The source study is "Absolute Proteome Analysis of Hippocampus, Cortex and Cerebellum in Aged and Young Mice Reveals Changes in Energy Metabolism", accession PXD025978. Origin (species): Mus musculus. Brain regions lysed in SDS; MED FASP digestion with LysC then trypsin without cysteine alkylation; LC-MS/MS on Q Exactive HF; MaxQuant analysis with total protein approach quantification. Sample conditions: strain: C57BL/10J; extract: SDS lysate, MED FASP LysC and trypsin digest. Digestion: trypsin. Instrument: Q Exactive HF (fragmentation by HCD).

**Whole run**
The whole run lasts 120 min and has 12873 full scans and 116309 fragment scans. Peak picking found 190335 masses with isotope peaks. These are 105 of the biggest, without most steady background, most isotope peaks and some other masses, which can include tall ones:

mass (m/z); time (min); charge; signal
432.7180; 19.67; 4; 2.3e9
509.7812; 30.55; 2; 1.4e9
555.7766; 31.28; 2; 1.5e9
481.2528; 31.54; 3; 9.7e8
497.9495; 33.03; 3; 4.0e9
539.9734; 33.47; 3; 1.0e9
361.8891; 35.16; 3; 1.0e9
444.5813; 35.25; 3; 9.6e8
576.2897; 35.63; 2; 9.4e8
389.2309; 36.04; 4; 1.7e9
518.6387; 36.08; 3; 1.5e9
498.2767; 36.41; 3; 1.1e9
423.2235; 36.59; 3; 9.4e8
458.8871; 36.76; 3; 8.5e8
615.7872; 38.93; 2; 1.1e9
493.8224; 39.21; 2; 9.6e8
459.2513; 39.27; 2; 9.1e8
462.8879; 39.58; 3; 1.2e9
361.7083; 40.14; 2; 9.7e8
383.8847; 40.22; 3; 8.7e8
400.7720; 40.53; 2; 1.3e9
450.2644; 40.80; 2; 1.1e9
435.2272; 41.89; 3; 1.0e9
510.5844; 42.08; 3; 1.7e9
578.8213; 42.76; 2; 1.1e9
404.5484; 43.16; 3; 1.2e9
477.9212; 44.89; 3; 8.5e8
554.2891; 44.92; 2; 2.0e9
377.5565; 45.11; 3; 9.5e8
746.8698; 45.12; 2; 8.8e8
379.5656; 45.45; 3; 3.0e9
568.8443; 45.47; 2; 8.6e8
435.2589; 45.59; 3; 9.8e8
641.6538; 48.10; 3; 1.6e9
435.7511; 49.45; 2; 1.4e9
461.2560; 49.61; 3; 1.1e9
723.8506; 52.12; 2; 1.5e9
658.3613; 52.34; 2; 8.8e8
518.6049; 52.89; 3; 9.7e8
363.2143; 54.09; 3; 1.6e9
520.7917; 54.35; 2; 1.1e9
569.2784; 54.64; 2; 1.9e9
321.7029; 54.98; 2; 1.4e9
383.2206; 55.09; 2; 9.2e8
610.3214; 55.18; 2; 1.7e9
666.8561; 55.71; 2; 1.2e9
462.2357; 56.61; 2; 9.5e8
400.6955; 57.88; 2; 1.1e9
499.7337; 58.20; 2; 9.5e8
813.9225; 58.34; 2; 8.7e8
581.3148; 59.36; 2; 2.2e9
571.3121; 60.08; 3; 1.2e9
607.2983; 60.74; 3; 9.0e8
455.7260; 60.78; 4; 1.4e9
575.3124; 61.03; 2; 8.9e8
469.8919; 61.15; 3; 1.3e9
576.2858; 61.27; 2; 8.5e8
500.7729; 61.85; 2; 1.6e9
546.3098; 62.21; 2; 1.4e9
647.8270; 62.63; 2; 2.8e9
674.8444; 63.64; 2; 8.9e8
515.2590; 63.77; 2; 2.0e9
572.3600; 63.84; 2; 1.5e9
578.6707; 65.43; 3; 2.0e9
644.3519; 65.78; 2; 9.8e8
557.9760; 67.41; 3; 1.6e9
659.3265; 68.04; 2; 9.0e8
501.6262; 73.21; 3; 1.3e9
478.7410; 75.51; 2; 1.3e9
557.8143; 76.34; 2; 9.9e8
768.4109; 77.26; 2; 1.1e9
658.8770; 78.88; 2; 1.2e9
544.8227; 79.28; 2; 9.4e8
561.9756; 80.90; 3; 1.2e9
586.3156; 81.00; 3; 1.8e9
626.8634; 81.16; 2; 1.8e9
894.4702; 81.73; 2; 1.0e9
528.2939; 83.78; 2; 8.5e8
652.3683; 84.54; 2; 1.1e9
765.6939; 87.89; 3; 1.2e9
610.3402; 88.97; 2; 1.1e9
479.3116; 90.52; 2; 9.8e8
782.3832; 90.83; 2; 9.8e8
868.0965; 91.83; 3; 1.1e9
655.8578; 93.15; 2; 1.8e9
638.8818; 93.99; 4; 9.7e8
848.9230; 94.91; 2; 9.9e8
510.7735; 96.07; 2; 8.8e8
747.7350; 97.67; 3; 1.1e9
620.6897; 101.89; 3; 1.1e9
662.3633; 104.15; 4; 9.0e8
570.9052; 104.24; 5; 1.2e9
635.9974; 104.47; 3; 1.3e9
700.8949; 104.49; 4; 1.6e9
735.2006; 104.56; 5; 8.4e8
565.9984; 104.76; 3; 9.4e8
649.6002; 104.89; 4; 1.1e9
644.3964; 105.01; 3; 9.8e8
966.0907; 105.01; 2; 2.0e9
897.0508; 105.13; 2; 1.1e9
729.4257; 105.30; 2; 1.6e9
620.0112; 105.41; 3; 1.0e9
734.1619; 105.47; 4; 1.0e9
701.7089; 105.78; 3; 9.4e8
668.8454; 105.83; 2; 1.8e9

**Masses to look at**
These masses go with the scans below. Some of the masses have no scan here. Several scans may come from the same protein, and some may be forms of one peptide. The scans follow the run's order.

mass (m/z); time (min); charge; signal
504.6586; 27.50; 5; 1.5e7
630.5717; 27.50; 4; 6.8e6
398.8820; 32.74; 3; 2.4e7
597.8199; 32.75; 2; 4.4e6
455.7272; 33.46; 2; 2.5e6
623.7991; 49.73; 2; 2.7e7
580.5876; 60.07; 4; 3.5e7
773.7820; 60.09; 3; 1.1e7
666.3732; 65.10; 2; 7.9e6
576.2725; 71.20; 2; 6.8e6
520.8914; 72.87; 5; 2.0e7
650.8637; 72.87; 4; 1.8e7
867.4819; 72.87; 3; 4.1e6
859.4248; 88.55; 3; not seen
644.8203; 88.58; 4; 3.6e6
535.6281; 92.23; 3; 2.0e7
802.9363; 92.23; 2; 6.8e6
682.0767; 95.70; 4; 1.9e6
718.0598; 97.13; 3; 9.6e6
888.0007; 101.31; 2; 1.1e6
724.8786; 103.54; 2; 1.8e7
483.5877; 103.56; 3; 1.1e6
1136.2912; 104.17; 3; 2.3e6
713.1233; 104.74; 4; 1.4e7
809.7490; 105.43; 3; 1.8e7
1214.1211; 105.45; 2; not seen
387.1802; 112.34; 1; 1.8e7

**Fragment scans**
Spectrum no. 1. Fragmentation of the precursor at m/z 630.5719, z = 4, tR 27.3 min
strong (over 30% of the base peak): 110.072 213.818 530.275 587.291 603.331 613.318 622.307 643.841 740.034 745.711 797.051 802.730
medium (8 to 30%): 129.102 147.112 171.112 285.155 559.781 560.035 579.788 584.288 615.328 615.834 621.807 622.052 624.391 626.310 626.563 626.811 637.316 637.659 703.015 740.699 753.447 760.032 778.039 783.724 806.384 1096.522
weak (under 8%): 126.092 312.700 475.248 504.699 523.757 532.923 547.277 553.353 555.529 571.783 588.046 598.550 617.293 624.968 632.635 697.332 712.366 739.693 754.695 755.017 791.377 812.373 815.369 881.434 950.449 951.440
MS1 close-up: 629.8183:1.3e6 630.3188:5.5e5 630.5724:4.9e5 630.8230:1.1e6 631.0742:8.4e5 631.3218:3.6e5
Fragment ions: 147.11 y1 +K; 553.35 y4 +HLR; 624.39 y5 +A; 312.70 y5++; 753.45 y6 +E; 615.33 y10++; 643.84 y11++ +G; 712.37 y12++ +H; 475.25 y12+++; 637.32 y16+++; 745.71 y19+++ +PLD; 783.72 y20+++ +N; 588.05 y20++++; 802.73 y21+++ +G; 171.11 b2 +IG; 285.16 b3 +N; 881.43 b8; 1096.52 b10 +TN; 617.29 b11++ +H; 632.64 b17+++; 739.69 b20+++ +AHL; 129.10 y1-H2O; 806.38 b15-H2O++; 626.31 p-NH3++++; 110.07 immonium H; 615.83 y10++ isotope; 626.56 p-NH3++++ isotope; 626.81 p-NH3++++ 2nd isotope
Shortlist:
  IGNPLDRDTNHGPQNHEAHLRK	0.99

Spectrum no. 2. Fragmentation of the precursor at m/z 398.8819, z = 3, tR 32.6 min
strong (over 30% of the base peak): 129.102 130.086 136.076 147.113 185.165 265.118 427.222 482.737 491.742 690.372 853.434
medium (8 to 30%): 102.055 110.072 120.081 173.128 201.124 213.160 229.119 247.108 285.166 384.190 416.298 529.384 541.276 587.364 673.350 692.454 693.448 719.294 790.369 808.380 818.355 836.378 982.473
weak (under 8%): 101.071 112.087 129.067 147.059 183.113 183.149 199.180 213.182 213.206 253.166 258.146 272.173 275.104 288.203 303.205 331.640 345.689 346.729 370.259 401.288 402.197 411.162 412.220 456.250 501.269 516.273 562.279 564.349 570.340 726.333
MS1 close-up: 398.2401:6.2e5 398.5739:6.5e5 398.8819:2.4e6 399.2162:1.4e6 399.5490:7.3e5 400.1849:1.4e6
Fragment ions: 147.11 y1 +K; 303.21 y3 +GV; 587.36 y5 +QR; 690.37 y6 +C; 345.69 y6++; 853.43 y7 +Y; 427.22 y7++; 982.47 y8 +E; 491.74 y8++; 541.28 y9++ +V; 213.16 b2 +LV; 129.10 y1-H2O; 130.09 y1-NH3; 570.34 y5-NH3; 673.35 y6-NH3; 482.74 y8-H2O++; 185.17 a2; 201.12 internal VE-CO; 229.12 internal VE; 285.17 internal QR; 101.07 immonium Q; 102.06 immonium E; 112.09 immonium R-NH3; 136.08 immonium Y
Shortlist:
  LVEYCQRGVK	0.99
Probable second peptide in the scan: KGDTVYILRK [z=3] - 402.20 b4; 416.30 y3; 501.27 b5; 529.38 y4

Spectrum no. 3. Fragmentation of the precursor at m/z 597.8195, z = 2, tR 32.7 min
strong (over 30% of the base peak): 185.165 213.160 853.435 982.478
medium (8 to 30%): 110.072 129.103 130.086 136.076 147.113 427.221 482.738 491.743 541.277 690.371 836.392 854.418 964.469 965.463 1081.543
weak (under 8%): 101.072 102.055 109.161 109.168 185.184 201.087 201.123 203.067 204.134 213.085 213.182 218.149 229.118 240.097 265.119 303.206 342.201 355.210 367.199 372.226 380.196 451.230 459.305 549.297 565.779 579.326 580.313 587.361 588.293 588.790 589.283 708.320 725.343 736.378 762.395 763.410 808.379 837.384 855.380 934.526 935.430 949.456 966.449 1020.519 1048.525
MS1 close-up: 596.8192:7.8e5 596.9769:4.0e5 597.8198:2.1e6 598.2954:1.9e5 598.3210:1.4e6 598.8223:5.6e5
The same neutral mass as scan 2, in a different charge state and at about the same time. Recurring here: scan 2's y3, y5, y6, y7, y7++, y8, y8++ and y9++.
Fragment ions: 147.11 y1 +K; 303.21 y3 +GV; 459.31 y4 +R; 587.36 y5 +Q; 690.37 y6 +C; 853.44 y7 +Y; 427.22 y7++; 982.48 y8 +E; 491.74 y8++; 1081.54 y9 +V; 541.28 y9++; 213.16 b2 +LV; 342.20 b3 +E; 949.46 b8; 1048.53 b9 +V; 129.10 y1-H2O; 130.09 y1-NH3; 964.47 y8-H2O; 482.74 y8-H2O++; 185.17 a2; 201.12 internal VE-CO; 229.12 internal VE; 101.07 immonium Q; 102.06 immonium E; 136.08 immonium Y
Shortlist:
  LVEYCQRGVK	0.99

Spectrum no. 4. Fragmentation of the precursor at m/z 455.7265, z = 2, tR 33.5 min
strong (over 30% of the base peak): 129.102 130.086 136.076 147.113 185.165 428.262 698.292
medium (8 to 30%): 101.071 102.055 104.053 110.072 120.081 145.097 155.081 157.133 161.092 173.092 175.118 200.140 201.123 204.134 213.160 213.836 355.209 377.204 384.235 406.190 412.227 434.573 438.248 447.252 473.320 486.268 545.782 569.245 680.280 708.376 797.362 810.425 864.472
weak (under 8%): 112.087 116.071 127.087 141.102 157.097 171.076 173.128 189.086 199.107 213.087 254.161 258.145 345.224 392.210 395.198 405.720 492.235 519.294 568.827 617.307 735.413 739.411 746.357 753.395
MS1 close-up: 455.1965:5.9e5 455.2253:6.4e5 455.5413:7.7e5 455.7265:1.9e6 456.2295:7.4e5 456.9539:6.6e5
Relative to scan 2, this peptide measures about 284.19 Da lighter. Recurring here: that scan's b2. Shifted by that mass: scan 2's y6 to 406.19 (y3 here), y7 to 569.25 (y4 here), y8 to 698.29 (y5 here).
Fragment ions: 175.12 y1 +R; 406.19 y3 +CQ; 569.25 y4 +Y; 698.29 y5 +E; 797.36 y6 +V; 213.16 b2 +LV; 680.28 y5-H2O; 185.17 a2; 101.07 immonium Q; 102.06 immonium E; 112.09 immonium R-NH3; 136.08 immonium Y
Shortlist:
  LVEYCQR	0.99

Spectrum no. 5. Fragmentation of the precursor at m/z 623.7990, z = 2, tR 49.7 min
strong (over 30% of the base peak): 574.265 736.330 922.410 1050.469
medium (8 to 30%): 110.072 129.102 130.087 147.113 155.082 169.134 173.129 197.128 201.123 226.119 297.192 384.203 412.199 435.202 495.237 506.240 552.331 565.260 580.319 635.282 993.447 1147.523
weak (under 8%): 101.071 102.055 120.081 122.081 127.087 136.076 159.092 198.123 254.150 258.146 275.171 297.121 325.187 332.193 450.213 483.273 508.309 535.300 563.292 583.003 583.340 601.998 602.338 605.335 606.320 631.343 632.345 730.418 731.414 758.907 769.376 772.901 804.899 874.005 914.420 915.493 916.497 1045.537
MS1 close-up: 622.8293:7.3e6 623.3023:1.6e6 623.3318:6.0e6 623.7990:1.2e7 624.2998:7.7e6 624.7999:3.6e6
Fragment ions: 147.11 y1 +K; 275.17 y2 +Q; 332.19 y3 +G; 435.20 y4 +C; 506.24 y5 +A; 635.28 y6 +E; 736.33 y7 +T; 922.41 y8 +W; 993.45 y9 +A; 1050.47 y10 +G; 1147.52 y11 +P; 574.27 y11++; 197.13 b2 +VP; 254.15 b3 +G; 325.19 b4 +A; 129.10 y1-H2O; 130.09 y1-NH3; 258.15 y2-NH3; 565.26 y11-H2O++; 169.13 a2; 297.19 a4; 127.09 internal PG-CO; 155.08 internal PG; 226.12 internal PGA; 412.20 internal PGAW; 101.07 immonium Q; 102.06 immonium E; 159.09 immonium W
Shortlist:
  VPGAWTEACGQK	0.99

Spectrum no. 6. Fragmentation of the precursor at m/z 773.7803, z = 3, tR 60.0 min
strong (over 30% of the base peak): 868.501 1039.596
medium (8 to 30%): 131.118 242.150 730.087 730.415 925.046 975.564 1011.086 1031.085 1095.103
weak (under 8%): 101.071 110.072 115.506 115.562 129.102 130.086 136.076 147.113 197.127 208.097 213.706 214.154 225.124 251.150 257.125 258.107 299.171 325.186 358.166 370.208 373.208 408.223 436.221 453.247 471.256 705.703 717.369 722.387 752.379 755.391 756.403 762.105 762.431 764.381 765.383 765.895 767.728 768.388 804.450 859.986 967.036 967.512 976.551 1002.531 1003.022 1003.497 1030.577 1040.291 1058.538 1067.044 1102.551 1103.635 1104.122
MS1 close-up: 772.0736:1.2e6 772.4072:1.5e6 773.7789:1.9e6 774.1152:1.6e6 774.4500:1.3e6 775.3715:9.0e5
Fragment ions: 147.11 y1 +K; 868.50 y15++; 925.05 y16++ +I; 975.56 y17++ +T; 1011.09 y18++ +A; 1039.60 y19++ +G; 242.15 b2 +IQ; 299.17 b3 +G; 370.21 b4 +A; 471.26 b5 +T; 129.10 y1-H2O; 130.09 y1-NH3; 859.99 y15-NH3++; 1031.09 y19-NH3++; 1095.10 y20-NH3++; 225.12 b2-NH3; 453.25 b5-H2O; 214.15 a2; 257.13 internal QGA; 325.19 internal PIN; 101.07 immonium Q
Shortlist:
  IQGATIPINQARPNRNLTLTK	0.90

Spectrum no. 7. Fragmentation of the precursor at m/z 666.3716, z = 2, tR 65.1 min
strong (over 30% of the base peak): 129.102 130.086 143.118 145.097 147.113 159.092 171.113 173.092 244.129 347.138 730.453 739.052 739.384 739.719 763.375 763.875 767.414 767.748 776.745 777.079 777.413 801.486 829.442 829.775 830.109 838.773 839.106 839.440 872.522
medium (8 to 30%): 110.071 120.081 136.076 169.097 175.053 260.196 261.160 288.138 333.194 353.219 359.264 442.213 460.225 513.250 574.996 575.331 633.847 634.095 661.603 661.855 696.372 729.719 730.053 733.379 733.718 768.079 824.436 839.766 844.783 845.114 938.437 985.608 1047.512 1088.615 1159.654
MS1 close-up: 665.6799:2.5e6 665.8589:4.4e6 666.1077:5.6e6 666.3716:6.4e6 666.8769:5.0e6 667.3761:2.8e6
Fragment ions: 147.11 y1 +K; 260.20 y2 +I; 359.26 y3 +V; 730.45 y7; 801.49 y8 +A; 872.52 y9 +A; 985.61 y10 +L; 1088.62 y11 +C; 1159.65 y12 +A; 173.09 b2 +TA; 244.13 b3 +A; 347.14 b4 +C; 460.23 b5 +L; 129.10 y1-H2O; 130.09 y1-NH3; 442.21 b5-H2O; 513.25 b6-H2O; 145.10 a2; 288.14 internal ACL
Shortlist:
  TAACLAAGNTVVIK	0.99

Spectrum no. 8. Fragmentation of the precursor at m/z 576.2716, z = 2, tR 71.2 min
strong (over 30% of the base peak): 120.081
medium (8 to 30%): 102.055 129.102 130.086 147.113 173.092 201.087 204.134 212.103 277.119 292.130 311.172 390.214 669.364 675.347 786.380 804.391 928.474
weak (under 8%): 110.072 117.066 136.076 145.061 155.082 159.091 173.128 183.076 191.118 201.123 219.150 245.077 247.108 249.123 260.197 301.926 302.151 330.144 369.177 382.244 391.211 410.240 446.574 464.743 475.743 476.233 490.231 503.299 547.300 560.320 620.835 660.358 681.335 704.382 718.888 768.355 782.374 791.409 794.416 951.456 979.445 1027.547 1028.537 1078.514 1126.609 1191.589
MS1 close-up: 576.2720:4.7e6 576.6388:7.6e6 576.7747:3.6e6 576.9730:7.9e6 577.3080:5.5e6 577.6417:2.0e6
Fragment ions: 147.11 y1 +K; 204.13 y2 +G; 390.21 y3 +W; 503.30 y4 +L; 560.32 y5 +G; 675.35 y6 +N(deam); 804.39 y7 +E; 951.46 y8 +F; 476.23 y8++; 201.09 b2 +EA; 129.10 y1-H2O; 130.09 y1-NH3; 786.38 y7-H2O; 183.08 b2-H2O; 330.14 b3-H2O; 102.06 a1; 173.09 a2; 245.08 internal EN(deam); 249.12 internal FE-CO; 277.12 internal FE; 120.08 immonium F; 159.09 immonium W
Shortlist:
  EAFEN(deam)GLWGK	0.99

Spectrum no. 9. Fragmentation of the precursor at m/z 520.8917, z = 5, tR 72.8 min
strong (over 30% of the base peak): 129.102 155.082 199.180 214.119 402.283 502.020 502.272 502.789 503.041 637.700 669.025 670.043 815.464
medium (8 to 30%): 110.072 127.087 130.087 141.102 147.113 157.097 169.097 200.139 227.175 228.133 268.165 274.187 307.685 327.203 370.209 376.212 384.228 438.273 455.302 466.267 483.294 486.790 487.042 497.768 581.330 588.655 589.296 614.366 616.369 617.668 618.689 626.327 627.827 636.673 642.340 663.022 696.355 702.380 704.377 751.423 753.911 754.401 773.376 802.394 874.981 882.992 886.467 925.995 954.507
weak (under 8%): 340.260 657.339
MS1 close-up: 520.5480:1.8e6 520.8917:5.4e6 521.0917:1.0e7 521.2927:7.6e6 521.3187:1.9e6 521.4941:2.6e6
Fragment ions: 147.11 y1 +K; 402.28 y3 +VR; 614.37 y5 +PD; 307.69 y5++; 751.42 y6 +H; 376.21 y6++; 704.38 y12++; 753.91 y13++ +V; 588.66 y16+++ +GSL; 926.00 y17++ +S; 617.67 y17+++; 954.51 y18++ +G; 636.67 y18+++; 669.03 y19+++ +P; 157.10 b2 +GV; 370.21 b4 +VN; 483.29 b5 +I; 130.09 y1-NH3; 466.27 b5-NH3; 129.10 a2; 268.17 internal LPG; 327.20 internal VNI; 438.27 internal NILP; 110.07 immonium H
Shortlist:
  GVVNILPGSGSLVGQRLSDHPDVRK	0.99

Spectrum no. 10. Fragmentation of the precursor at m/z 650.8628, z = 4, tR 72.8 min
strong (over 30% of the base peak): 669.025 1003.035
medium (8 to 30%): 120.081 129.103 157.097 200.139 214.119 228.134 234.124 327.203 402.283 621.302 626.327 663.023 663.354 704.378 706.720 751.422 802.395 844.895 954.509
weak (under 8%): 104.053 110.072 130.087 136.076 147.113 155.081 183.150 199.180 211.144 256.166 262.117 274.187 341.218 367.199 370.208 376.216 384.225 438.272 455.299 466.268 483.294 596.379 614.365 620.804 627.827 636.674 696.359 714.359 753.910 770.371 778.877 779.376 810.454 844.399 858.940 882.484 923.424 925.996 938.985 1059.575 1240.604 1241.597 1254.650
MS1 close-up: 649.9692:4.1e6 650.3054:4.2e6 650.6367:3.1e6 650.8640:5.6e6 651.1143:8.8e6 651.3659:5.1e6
Same neutral mass as scan 9, in a different charge state and at about the same time. Recurring here: scan 9's y6, y6++, y12++, y13++, y17++, y18++, y18+++ and y19+++.
Fragment ions: 147.11 y1 +K; 402.28 y3 +VR; 614.37 y5 +PD; 751.42 y6 +H; 376.22 y6++; 704.38 y12++; 753.91 y13++ +V; 810.45 y14++ +L; 882.48 y16++ +GS; 926.00 y17++ +S; 954.51 y18++ +G; 636.67 y18+++; 1003.04 y19++ +P; 669.03 y19+++; 1059.58 y20++ +L; 706.72 y20+++; 157.10 b2 +GV; 256.17 b3 +V; 370.21 b4 +N; 483.29 b5 +I; 596.38 b6 +L; 663.02 b20+++; 130.09 y1-NH3; 466.27 b5-NH3; 129.10 a2; 455.30 a5; 155.08 internal PG; 183.15 internal LP-CO; 200.14 internal NI-CO; 211.14 internal LP; 214.12 internal VN; 228.13 internal NI; 327.20 internal VNI; 341.22 internal NIL; 438.27 internal NILP; 110.07 immonium H; 663.35 b20+++ isotope
Shortlist:
  GVVNILPGSGSLVGQRLSDHPDVRK	0.99

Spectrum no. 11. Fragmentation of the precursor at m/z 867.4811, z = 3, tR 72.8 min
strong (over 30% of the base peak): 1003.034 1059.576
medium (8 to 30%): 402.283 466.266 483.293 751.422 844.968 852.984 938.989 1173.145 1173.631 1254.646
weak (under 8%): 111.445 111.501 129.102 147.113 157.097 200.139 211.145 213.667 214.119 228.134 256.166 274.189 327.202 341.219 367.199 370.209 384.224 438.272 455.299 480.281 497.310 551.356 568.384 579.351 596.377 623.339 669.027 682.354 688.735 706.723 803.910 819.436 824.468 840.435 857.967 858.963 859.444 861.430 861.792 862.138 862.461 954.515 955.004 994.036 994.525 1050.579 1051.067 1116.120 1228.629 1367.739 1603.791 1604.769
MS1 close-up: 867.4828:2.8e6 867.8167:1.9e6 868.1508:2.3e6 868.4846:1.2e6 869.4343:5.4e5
Same neutral mass as scan 10, in a different charge state and at about the same time. The peaks in common include that scan's b5, b6, y1, y3, y6, y18++, y19++ and y20++.
Fragment ions: 147.11 y1 +K; 402.28 y3 +VR; 751.42 y6 +HPD; 954.52 y18++; 1003.03 y19++ +P; 1059.58 y20++ +L; 1116.12 y21++ +I; 1173.15 y22++ +N; 157.10 b2 +GV; 256.17 b3 +V; 370.21 b4 +N; 483.29 b5 +I; 596.38 b6 +L; 994.04 b20++; 844.97 y15-H2O++; 994.53 y19-NH3++; 1050.58 y20-H2O++; 1051.07 y20-NH3++; 466.27 b5-NH3; 579.35 b6-NH3; 129.10 a2; 455.30 a5; 568.38 a6; 200.14 internal NI-CO; 211.15 internal LP; 214.12 internal VN; 228.13 internal NI; 327.20 internal VNI; 341.22 internal NIL; 438.27 internal NILP
Shortlist:
  GVVNILPGSGSLVGQRLSDHPDVRK	0.90

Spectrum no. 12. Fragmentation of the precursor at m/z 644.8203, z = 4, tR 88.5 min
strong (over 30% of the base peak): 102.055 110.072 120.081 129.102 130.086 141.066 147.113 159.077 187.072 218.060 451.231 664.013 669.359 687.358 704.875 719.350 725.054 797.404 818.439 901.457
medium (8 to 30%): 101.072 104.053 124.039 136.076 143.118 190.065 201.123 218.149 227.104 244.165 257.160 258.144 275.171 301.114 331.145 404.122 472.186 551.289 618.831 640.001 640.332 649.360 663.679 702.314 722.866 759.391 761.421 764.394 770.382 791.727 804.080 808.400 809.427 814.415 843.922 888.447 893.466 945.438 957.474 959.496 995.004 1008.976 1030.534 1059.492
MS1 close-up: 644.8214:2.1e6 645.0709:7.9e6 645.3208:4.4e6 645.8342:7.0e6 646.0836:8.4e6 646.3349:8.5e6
Fragment ions: 147.11 y1 +K; 275.17 y2 +Q; 764.39 y6; 901.46 y7 +H; 451.23 y7++; 551.29 y9++ +SI; 959.50 y16++; 640.00 y16+++; 663.68 y17+++ +A; 1030.53 y18++ +A; 687.36 y18+++; 725.05 y19+++ +I; 759.39 y20+++ +C; 797.40 y21+++ +N; 187.07 b2 +GE; 301.11 b3 +N; 404.12 b4 +C; 129.10 y1-H2O; 130.09 y1-NH3; 257.16 y2-H2O; 258.14 y2-NH3; 843.92 y14-H2O++; 159.08 a2; 190.07 internal NC-CO; 201.12 internal SI; 218.06 internal NC; 331.15 internal NCI; 101.07 immonium Q; 102.06 immonium E; 110.07 immonium H; 120.08 immonium F; 640.33 y16+++ isotope; 664.01 y17+++ isotope
Shortlist:
  GENCIAAGRLFVEDSIHDQFVQK	0.99

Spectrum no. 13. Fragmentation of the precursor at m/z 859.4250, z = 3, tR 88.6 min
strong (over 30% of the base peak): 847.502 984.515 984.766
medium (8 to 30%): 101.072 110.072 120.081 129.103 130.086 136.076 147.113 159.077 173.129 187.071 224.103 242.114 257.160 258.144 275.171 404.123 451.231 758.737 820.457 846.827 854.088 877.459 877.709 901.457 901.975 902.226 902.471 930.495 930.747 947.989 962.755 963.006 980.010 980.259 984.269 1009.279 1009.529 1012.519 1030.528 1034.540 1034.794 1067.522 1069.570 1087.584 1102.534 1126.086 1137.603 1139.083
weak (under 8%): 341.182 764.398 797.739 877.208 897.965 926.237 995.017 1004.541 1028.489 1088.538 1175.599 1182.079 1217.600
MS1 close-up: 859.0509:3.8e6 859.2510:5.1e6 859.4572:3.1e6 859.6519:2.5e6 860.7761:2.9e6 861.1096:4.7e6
The same neutral mass as scan 12, in a different charge state and at about the same time. The peaks in common include scan 12's b2, b4, y1, y2, y6, y7, y7++ and y18++.
Fragment ions: 147.11 y1 +K; 275.17 y2 +Q; 764.40 y6; 901.46 y7 +H; 451.23 y7++; 995.02 y17++; 1030.53 y18++ +A; 187.07 b2 +GE; 404.12 b4 +NC; 1028.49 b19++; 129.10 y1-H2O; 130.09 y1-NH3; 257.16 y2-H2O; 258.14 y2-NH3; 159.08 a2; 101.07 immonium Q; 110.07 immonium H; 120.08 immonium F
Shortlist:
  GENCIAAGRLFVEDSIHDQFVQK	0.90

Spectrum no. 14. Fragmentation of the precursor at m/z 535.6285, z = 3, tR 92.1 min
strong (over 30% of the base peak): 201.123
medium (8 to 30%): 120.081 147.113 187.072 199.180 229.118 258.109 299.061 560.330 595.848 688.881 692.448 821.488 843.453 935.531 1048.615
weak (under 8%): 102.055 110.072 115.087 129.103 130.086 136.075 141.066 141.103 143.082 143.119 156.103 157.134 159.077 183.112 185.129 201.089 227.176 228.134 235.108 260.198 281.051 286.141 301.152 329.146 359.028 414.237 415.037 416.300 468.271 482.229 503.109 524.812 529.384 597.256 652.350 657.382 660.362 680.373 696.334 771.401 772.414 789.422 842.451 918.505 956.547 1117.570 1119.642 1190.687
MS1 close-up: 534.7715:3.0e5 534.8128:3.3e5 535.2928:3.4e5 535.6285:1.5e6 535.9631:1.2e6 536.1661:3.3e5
Fragment ions: 147.11 y1 +K; 260.20 y2 +I; 416.30 y3 +R; 529.38 y4 +L; 692.45 y5 +Y; 821.49 y6 +E; 935.53 y7 +N; 468.27 y7++; 1048.62 y8 +L; 524.81 y8++; 1119.64 y9 +A; 560.33 y9++; 1190.69 y10 +A; 595.85 y10++; 660.36 y11++ +E; 688.88 y12++ +G; 229.12 b2 +DL; 286.14 b3 +G; 129.10 y1-H2O; 130.09 y1-NH3; 918.51 y7-NH3; 680.37 y12-NH3++; 201.12 a2; 115.09 internal AA-CO; 143.08 internal AA; 157.13 internal AL-CO; 159.08 internal GE-CO; 185.13 internal AL; 187.07 internal GE; 201.09 internal EA; 228.13 internal LN; 258.11 internal GEA; 329.15 internal GEAA; 102.06 immonium E; 136.08 immonium Y
Shortlist:
  DLGEAALNEYLRIK	0.99

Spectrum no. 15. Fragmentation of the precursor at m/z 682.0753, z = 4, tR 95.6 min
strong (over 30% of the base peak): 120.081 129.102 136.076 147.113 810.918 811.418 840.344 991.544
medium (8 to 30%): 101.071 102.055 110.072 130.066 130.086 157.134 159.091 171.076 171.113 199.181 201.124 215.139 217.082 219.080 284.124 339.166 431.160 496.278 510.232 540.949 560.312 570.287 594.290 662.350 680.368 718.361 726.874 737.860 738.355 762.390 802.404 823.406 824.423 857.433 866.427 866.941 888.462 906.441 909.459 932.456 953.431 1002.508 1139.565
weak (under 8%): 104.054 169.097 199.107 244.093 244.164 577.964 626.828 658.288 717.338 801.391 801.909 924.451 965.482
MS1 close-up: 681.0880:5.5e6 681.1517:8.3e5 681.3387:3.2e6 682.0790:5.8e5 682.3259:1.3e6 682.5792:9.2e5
Fragment ions: 147.11 y1 +K; 888.46 y7; 1002.51 y8 +N; 1139.57 y9 +H; 570.29 y9++; 626.83 y10++ +I; 662.35 y11++ +A; 726.87 y12++ +E; 762.39 y13++ +A; 810.92 y14++ +P; 540.95 y14+++; 932.46 y16++ +DQ; 129.10 y1-H2O; 130.09 y1-NH3; 718.36 y12-NH3++; 801.91 y14-H2O++; 802.40 y14-NH3++; 866.43 y15-NH3++; 284.12 b3-H2O; 431.16 b4-H2O; 658.29 b6-H2O; 102.06 a1; 169.10 internal PA; 219.08 internal AM(ox); 244.09 internal DQ; 101.07 immonium Q; 104.05 immonium M; 110.07 immonium H; 159.09 immonium W; 811.42 y14++ isotope
Shortlist:
  ETAM(ox)INWDQPAEAIHNWIRGNDK	0.90

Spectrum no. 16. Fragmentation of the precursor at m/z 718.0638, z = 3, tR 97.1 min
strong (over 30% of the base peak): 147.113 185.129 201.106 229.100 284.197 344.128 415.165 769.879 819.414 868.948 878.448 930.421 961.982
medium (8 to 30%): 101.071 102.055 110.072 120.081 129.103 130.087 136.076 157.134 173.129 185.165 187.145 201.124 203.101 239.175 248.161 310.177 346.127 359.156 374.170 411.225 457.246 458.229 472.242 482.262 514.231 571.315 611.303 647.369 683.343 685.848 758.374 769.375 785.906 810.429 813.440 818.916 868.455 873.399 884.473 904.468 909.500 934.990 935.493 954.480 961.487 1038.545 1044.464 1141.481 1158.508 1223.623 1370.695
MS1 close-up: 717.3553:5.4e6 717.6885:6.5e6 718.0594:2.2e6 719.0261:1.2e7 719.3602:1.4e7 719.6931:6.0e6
Fragment ions: 147.11 y1 +K; 647.37 y5; 810.43 y6 +Y; 909.50 y7 +V; 1038.55 y8 +E; 1223.62 y10 +GQ; 1370.70 y11 +F; 685.85 y11++; 785.91 y13++ +SL; 878.45 y15++ +GQ; 934.99 y16++ +I; 185.13 b2 +IA; 284.20 b3 +V; 129.10 y1-H2O; 130.09 y1-NH3; 157.13 a2; 101.07 immonium Q; 102.06 immonium E; 120.08 immonium F; 136.08 immonium Y; 935.49 y16++ isotope
Shortlist:
  IAVIGQSLFGQEVYCQLRK	0.90
Probable second peptide in the scan: VTEQLIEAINNGDFEAYTK [z=3] - 201.12 b2; 248.16 y2; 411.23 y3; 458.23 b4; 482.26 y4; 611.30 y5; 758.37 y6; 813.44 b7; 873.40 y7; 884.47 b8; 930.42 y8; 1044.46 y9; 1158.51 y10

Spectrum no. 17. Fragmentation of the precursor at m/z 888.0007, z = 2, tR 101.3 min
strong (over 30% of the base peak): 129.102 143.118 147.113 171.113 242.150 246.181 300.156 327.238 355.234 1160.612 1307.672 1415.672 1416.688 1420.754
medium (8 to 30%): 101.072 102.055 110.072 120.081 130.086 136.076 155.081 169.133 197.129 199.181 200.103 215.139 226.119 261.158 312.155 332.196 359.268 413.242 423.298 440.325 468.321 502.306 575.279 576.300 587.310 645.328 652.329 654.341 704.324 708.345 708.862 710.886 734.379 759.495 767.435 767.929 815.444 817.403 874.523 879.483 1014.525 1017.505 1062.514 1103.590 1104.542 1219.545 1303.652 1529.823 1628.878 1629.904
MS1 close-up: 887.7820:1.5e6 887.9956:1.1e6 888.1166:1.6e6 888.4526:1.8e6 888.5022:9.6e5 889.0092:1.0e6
Fragment ions: 147.11 y1 +K; 246.18 y2 +V; 359.27 y3 +L; 759.50 y6 +RML; 874.52 y7 +D; 1103.59 y9 +ND; 1160.61 y10 +G; 1307.67 y11 +F; 654.34 y11++; 1420.75 y12 +L; 710.89 y12++; 767.44 y13++ +I; 242.15 b3 +AGL; 355.23 b4 +I; 468.32 b5 +L; 1303.65 b12; 652.33 b12++; 708.86 b13++ +L; 1529.82 b14 +L; 1628.88 b15 +V; 129.10 y1-H2O; 130.09 y1-NH3; 645.33 y11-H2O++; 1629.90 y14-NH3; 815.44 y14-NH3++; 101.07 a2; 327.24 a4; 440.33 a5; 879.48 p-NH3++; 120.08 immonium F
Shortlist:
  AGLILFGNDDRMLLVK	0.99
Probable second peptide in the scan: AVEIYASVAQLTPVDSEALENEANK [z=3] - 171.11 b2; 261.16 y2; 300.16 b3; 332.20 y3; 413.24 b4; 575.28 y5; 576.30 b5; 704.32 y6; 734.38 b7; 817.40 y7; 1219.55 y11; 1415.67 y13

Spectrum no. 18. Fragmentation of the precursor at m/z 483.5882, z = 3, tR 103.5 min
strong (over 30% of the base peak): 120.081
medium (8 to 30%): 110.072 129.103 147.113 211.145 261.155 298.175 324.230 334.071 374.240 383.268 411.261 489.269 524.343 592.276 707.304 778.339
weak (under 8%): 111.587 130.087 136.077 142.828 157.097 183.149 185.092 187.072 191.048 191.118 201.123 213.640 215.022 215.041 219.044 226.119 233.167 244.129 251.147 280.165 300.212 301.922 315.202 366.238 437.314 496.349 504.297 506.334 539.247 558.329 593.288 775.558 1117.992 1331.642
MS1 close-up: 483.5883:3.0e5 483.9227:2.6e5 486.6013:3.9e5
Fragment ions: 147.11 y1 +K; 261.16 y2 +N; 374.24 y3 +L; 489.27 y4 +D; 592.28 y5 +C; 707.30 y6 +D; 778.34 y7 +A; 185.09 b2 +SP; 298.18 b3 +L; 411.26 b4 +I; 524.34 b5 +I; 129.10 y1-H2O; 130.09 y1-NH3; 244.13 y2-NH3; 280.17 b3-H2O; 506.33 b5-H2O; 157.10 a2; 383.27 a4; 496.35 a5; 183.15 internal PL-CO; 187.07 internal AD; 191.05 internal DC-CO; 211.15 internal PL; 219.04 internal DC; 324.23 internal PLI; 334.07 internal DCD; 437.31 internal PLII; 120.08 immonium F
Shortlist:
  SPLIIFADCDLNK	0.99

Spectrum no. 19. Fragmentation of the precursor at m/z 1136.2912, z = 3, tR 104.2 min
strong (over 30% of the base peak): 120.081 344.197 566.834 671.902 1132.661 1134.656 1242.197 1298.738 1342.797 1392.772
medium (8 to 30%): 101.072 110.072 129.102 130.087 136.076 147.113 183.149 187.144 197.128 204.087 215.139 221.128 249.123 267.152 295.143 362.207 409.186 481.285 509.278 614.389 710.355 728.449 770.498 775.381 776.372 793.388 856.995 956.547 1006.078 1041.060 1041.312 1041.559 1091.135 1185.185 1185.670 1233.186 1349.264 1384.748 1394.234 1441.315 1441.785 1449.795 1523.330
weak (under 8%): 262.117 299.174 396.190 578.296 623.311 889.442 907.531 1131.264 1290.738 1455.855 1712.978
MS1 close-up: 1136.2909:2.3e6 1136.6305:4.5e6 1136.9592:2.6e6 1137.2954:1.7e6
Fragment ions: 147.11 y1 +K; 614.39 y6; 770.50 y7 +R; 1132.66 y11; 566.83 y11++; 1342.80 y13 +PI; 671.90 y13++; 728.45 y14++ +L; 1712.98 y17 +GEA; 857.00 y17++; 956.55 y19++ +AQ; 1006.08 y20++ +V; 1091.14 y22++ +GL; 1134.66 y23++ +S; 1185.19 y24++ +T; 1242.20 y25++ +N; 1298.74 y26++ +L; 1349.26 y27++ +T; 1392.77 y28++ +S; 1449.80 y29++ +N; 1523.33 y30++ +F; 215.14 b2 +LT; 362.21 b3 +F; 509.28 b4 +F; 623.31 b5 +N; 710.36 b6 +S; 129.10 y1-H2O; 130.09 y1-NH3; 481.29 y9-NH3++; 1233.19 y25-H2O++; 197.13 b2-H2O; 344.20 b3-H2O; 793.39 b7-H2O; 187.14 a2; 221.13 internal TF-CO; 249.12 internal TF; 262.12 internal FN; 267.15 internal FF-CO; 295.14 internal FF; 299.17 internal VAQ; 396.19 internal TFF; 409.19 internal FFN; 101.07 immonium Q; 110.07 immonium H; 120.08 immonium F
Shortlist:
  LTFFNSTLNTSGLVAQGEALPIPGAHRPGLVTK	0.99

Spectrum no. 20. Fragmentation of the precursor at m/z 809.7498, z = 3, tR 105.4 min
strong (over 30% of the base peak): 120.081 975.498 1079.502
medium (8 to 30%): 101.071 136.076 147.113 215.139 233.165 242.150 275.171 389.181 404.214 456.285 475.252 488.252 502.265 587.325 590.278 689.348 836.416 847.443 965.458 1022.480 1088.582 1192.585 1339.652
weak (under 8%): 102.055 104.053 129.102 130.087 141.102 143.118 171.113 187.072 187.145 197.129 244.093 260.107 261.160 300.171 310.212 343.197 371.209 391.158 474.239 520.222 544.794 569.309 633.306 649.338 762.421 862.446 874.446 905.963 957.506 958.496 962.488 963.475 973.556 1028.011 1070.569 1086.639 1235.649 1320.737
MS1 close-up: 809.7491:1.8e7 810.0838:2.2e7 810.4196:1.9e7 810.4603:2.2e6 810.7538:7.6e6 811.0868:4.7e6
Fragment ions: 147.11 y1 +K; 275.17 y3 +GA; 404.21 y4 +E; 475.25 y5 +A; 590.28 y6 +D; 689.35 y7 +V; 836.42 y8 +F; 965.46 y9 +E; 1022.48 y10 +G; 1079.50 y11 +G; 1192.59 y12 +I; 1339.65 y13 +F; 215.14 b2 +LT; 456.29 b4 +LQ; 587.33 b5 +M; 847.44 b7 +PY; 975.50 b8 +Q; 1088.58 b9 +L; 1235.65 b10 +F; 129.10 y1-H2O; 130.09 y1-NH3; 197.13 b2-H2O; 310.21 b3-H2O; 569.31 b5-H2O; 1070.57 b9-H2O; 187.15 a2; 143.12 internal IG-CO; 171.11 internal IG; 187.07 internal GE; 233.17 internal LF-CO; 242.15 internal LQ; 244.09 internal GGE; 260.11 internal QM; 261.16 internal LF; 343.20 internal TLQ; 389.18 internal PYQ; 474.24 internal TLQM; 502.27 internal PYQL; 520.22 internal QMPY; 649.34 internal PYQLF; 762.42 internal PYQLFI; 101.07 immonium Q; 102.06 immonium E; 104.05 immonium M; 120.08 immonium F; 136.08 immonium Y
Shortlist:
  LTLQMPYQLFIGGEFVDAEGAK	0.99

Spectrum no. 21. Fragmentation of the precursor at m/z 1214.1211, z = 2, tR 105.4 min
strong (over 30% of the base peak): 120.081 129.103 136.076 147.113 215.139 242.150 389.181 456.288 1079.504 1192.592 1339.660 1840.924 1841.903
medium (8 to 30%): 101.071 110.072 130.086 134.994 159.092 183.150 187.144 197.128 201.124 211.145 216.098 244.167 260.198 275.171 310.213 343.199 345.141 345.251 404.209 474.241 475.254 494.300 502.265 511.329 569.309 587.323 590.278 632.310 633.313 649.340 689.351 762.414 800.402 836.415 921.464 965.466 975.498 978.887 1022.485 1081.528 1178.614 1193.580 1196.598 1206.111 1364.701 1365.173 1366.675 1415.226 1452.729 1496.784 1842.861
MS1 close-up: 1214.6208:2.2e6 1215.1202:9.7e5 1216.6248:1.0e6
The same neutral mass as scan 20, at another charge and at about the same time. Shared peaks include scan 20's y6, y7, y8, y9, y10, y11, y12 and y13.
Fragment ions: 147.11 y1 +K; 275.17 y3 +GA; 404.21 y4 +E; 475.25 y5 +A; 590.28 y6 +D; 689.35 y7 +V; 836.42 y8 +F; 965.47 y9 +E; 1022.49 y10 +G; 1079.50 y11 +G; 1192.59 y12 +I; 1339.66 y13 +F; 1452.73 y14 +L; 1840.92 y17 +PYQ; 215.14 b2 +LT; 456.29 b4 +LQ; 587.32 b5 +M; 975.50 b8 +PYQ; 129.10 y1-H2O; 130.09 y1-NH3; 201.12 y2-NH3; 197.13 b2-H2O; 310.21 b3-H2O; 569.31 b5-H2O; 187.14 a2; 242.15 internal LQ; 343.20 internal TLQ; 389.18 internal PYQ; 474.24 internal TLQM; 502.27 internal PYQL; 649.34 internal PYQLF; 101.07 immonium Q; 120.08 immonium F; 136.08 immonium Y
Shortlist:
  LTLQMPYQLFIGGEFVDAEGAK	0.99

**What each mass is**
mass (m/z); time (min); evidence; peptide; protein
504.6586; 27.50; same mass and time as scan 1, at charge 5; IGNPLDRDTNHGPQNHEAHLRK; Aldh1l1
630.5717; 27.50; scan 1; IGNPLDRDTNHGPQNHEAHLRK; Aldh1l1
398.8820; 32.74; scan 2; LVEYCQRGVK; Aldh1l1
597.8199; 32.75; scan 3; LVEYCQRGVK; Aldh1l1
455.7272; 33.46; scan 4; LVEYCQR; Aldh1l1
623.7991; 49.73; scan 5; VPGAWTEACGQK; Aldh1l1
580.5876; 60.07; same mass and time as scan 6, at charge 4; IQGATIPINQARPNRNLTLTK; Aldh1l1
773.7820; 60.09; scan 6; IQGATIPINQARPNRNLTLTK; Aldh1l1
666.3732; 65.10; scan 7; TAACLAAGNTVVIK; Aldh1l1
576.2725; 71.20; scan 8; EAFEN(deam)GLWGK; Aldh1l1
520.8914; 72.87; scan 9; GVVNILPGSGSLVGQRLSDHPDVRK; Aldh1l1
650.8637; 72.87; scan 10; GVVNILPGSGSLVGQRLSDHPDVRK; Aldh1l1
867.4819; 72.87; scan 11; GVVNILPGSGSLVGQRLSDHPDVRK; Aldh1l1
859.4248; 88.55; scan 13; GENCIAAGRLFVEDSIHDQFVQK; Aldh1l1
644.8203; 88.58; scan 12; GENCIAAGRLFVEDSIHDQFVQK; Aldh1l1
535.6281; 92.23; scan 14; DLGEAALNEYLRIK; Aldh1l1
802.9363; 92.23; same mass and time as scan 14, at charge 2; DLGEAALNEYLRIK; Aldh1l1
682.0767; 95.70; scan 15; ETAM(ox)INWDQPAEAIHNWIRGNDK; Aldh1l1
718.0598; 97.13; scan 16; IAVIGQSLFGQEVYCQLRK; Aldh1l1
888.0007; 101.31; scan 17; AGLILFGNDDRMLLVK; Aldh1l1
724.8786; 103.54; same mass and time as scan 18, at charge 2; SPLIIFADCDLNK; Aldh1l1
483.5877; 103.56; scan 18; SPLIIFADCDLNK; Aldh1l1
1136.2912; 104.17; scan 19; LTFFNSTLNTSGLVAQGEALPIPGAHRPGLVTK; Aldh1l1
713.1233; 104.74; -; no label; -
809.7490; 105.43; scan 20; LTLQMPYQLFIGGEFVDAEGAK; Aldh1l1
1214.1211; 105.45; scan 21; LTLQMPYQLFIGGEFVDAEGAK; Aldh1l1
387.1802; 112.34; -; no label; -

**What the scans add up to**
- Scans 1, 2, 3, 4, 5, 6, 7, 8, 9, 10, 11, 12, 13, 14, 15, 16, 17, 18, 19, 20 and 21: 16 peptides of Cytosolic 10-formyltetrahydrofolate dehydrogenase (Aldh1l1, Q8R0Y6). These scans cover residues 3-21, 207-290, 416-437, 470-479, 540-560, 584-597, 621-645, 678-690, 704-726, 736-767 and 883-896 of its 902 residues.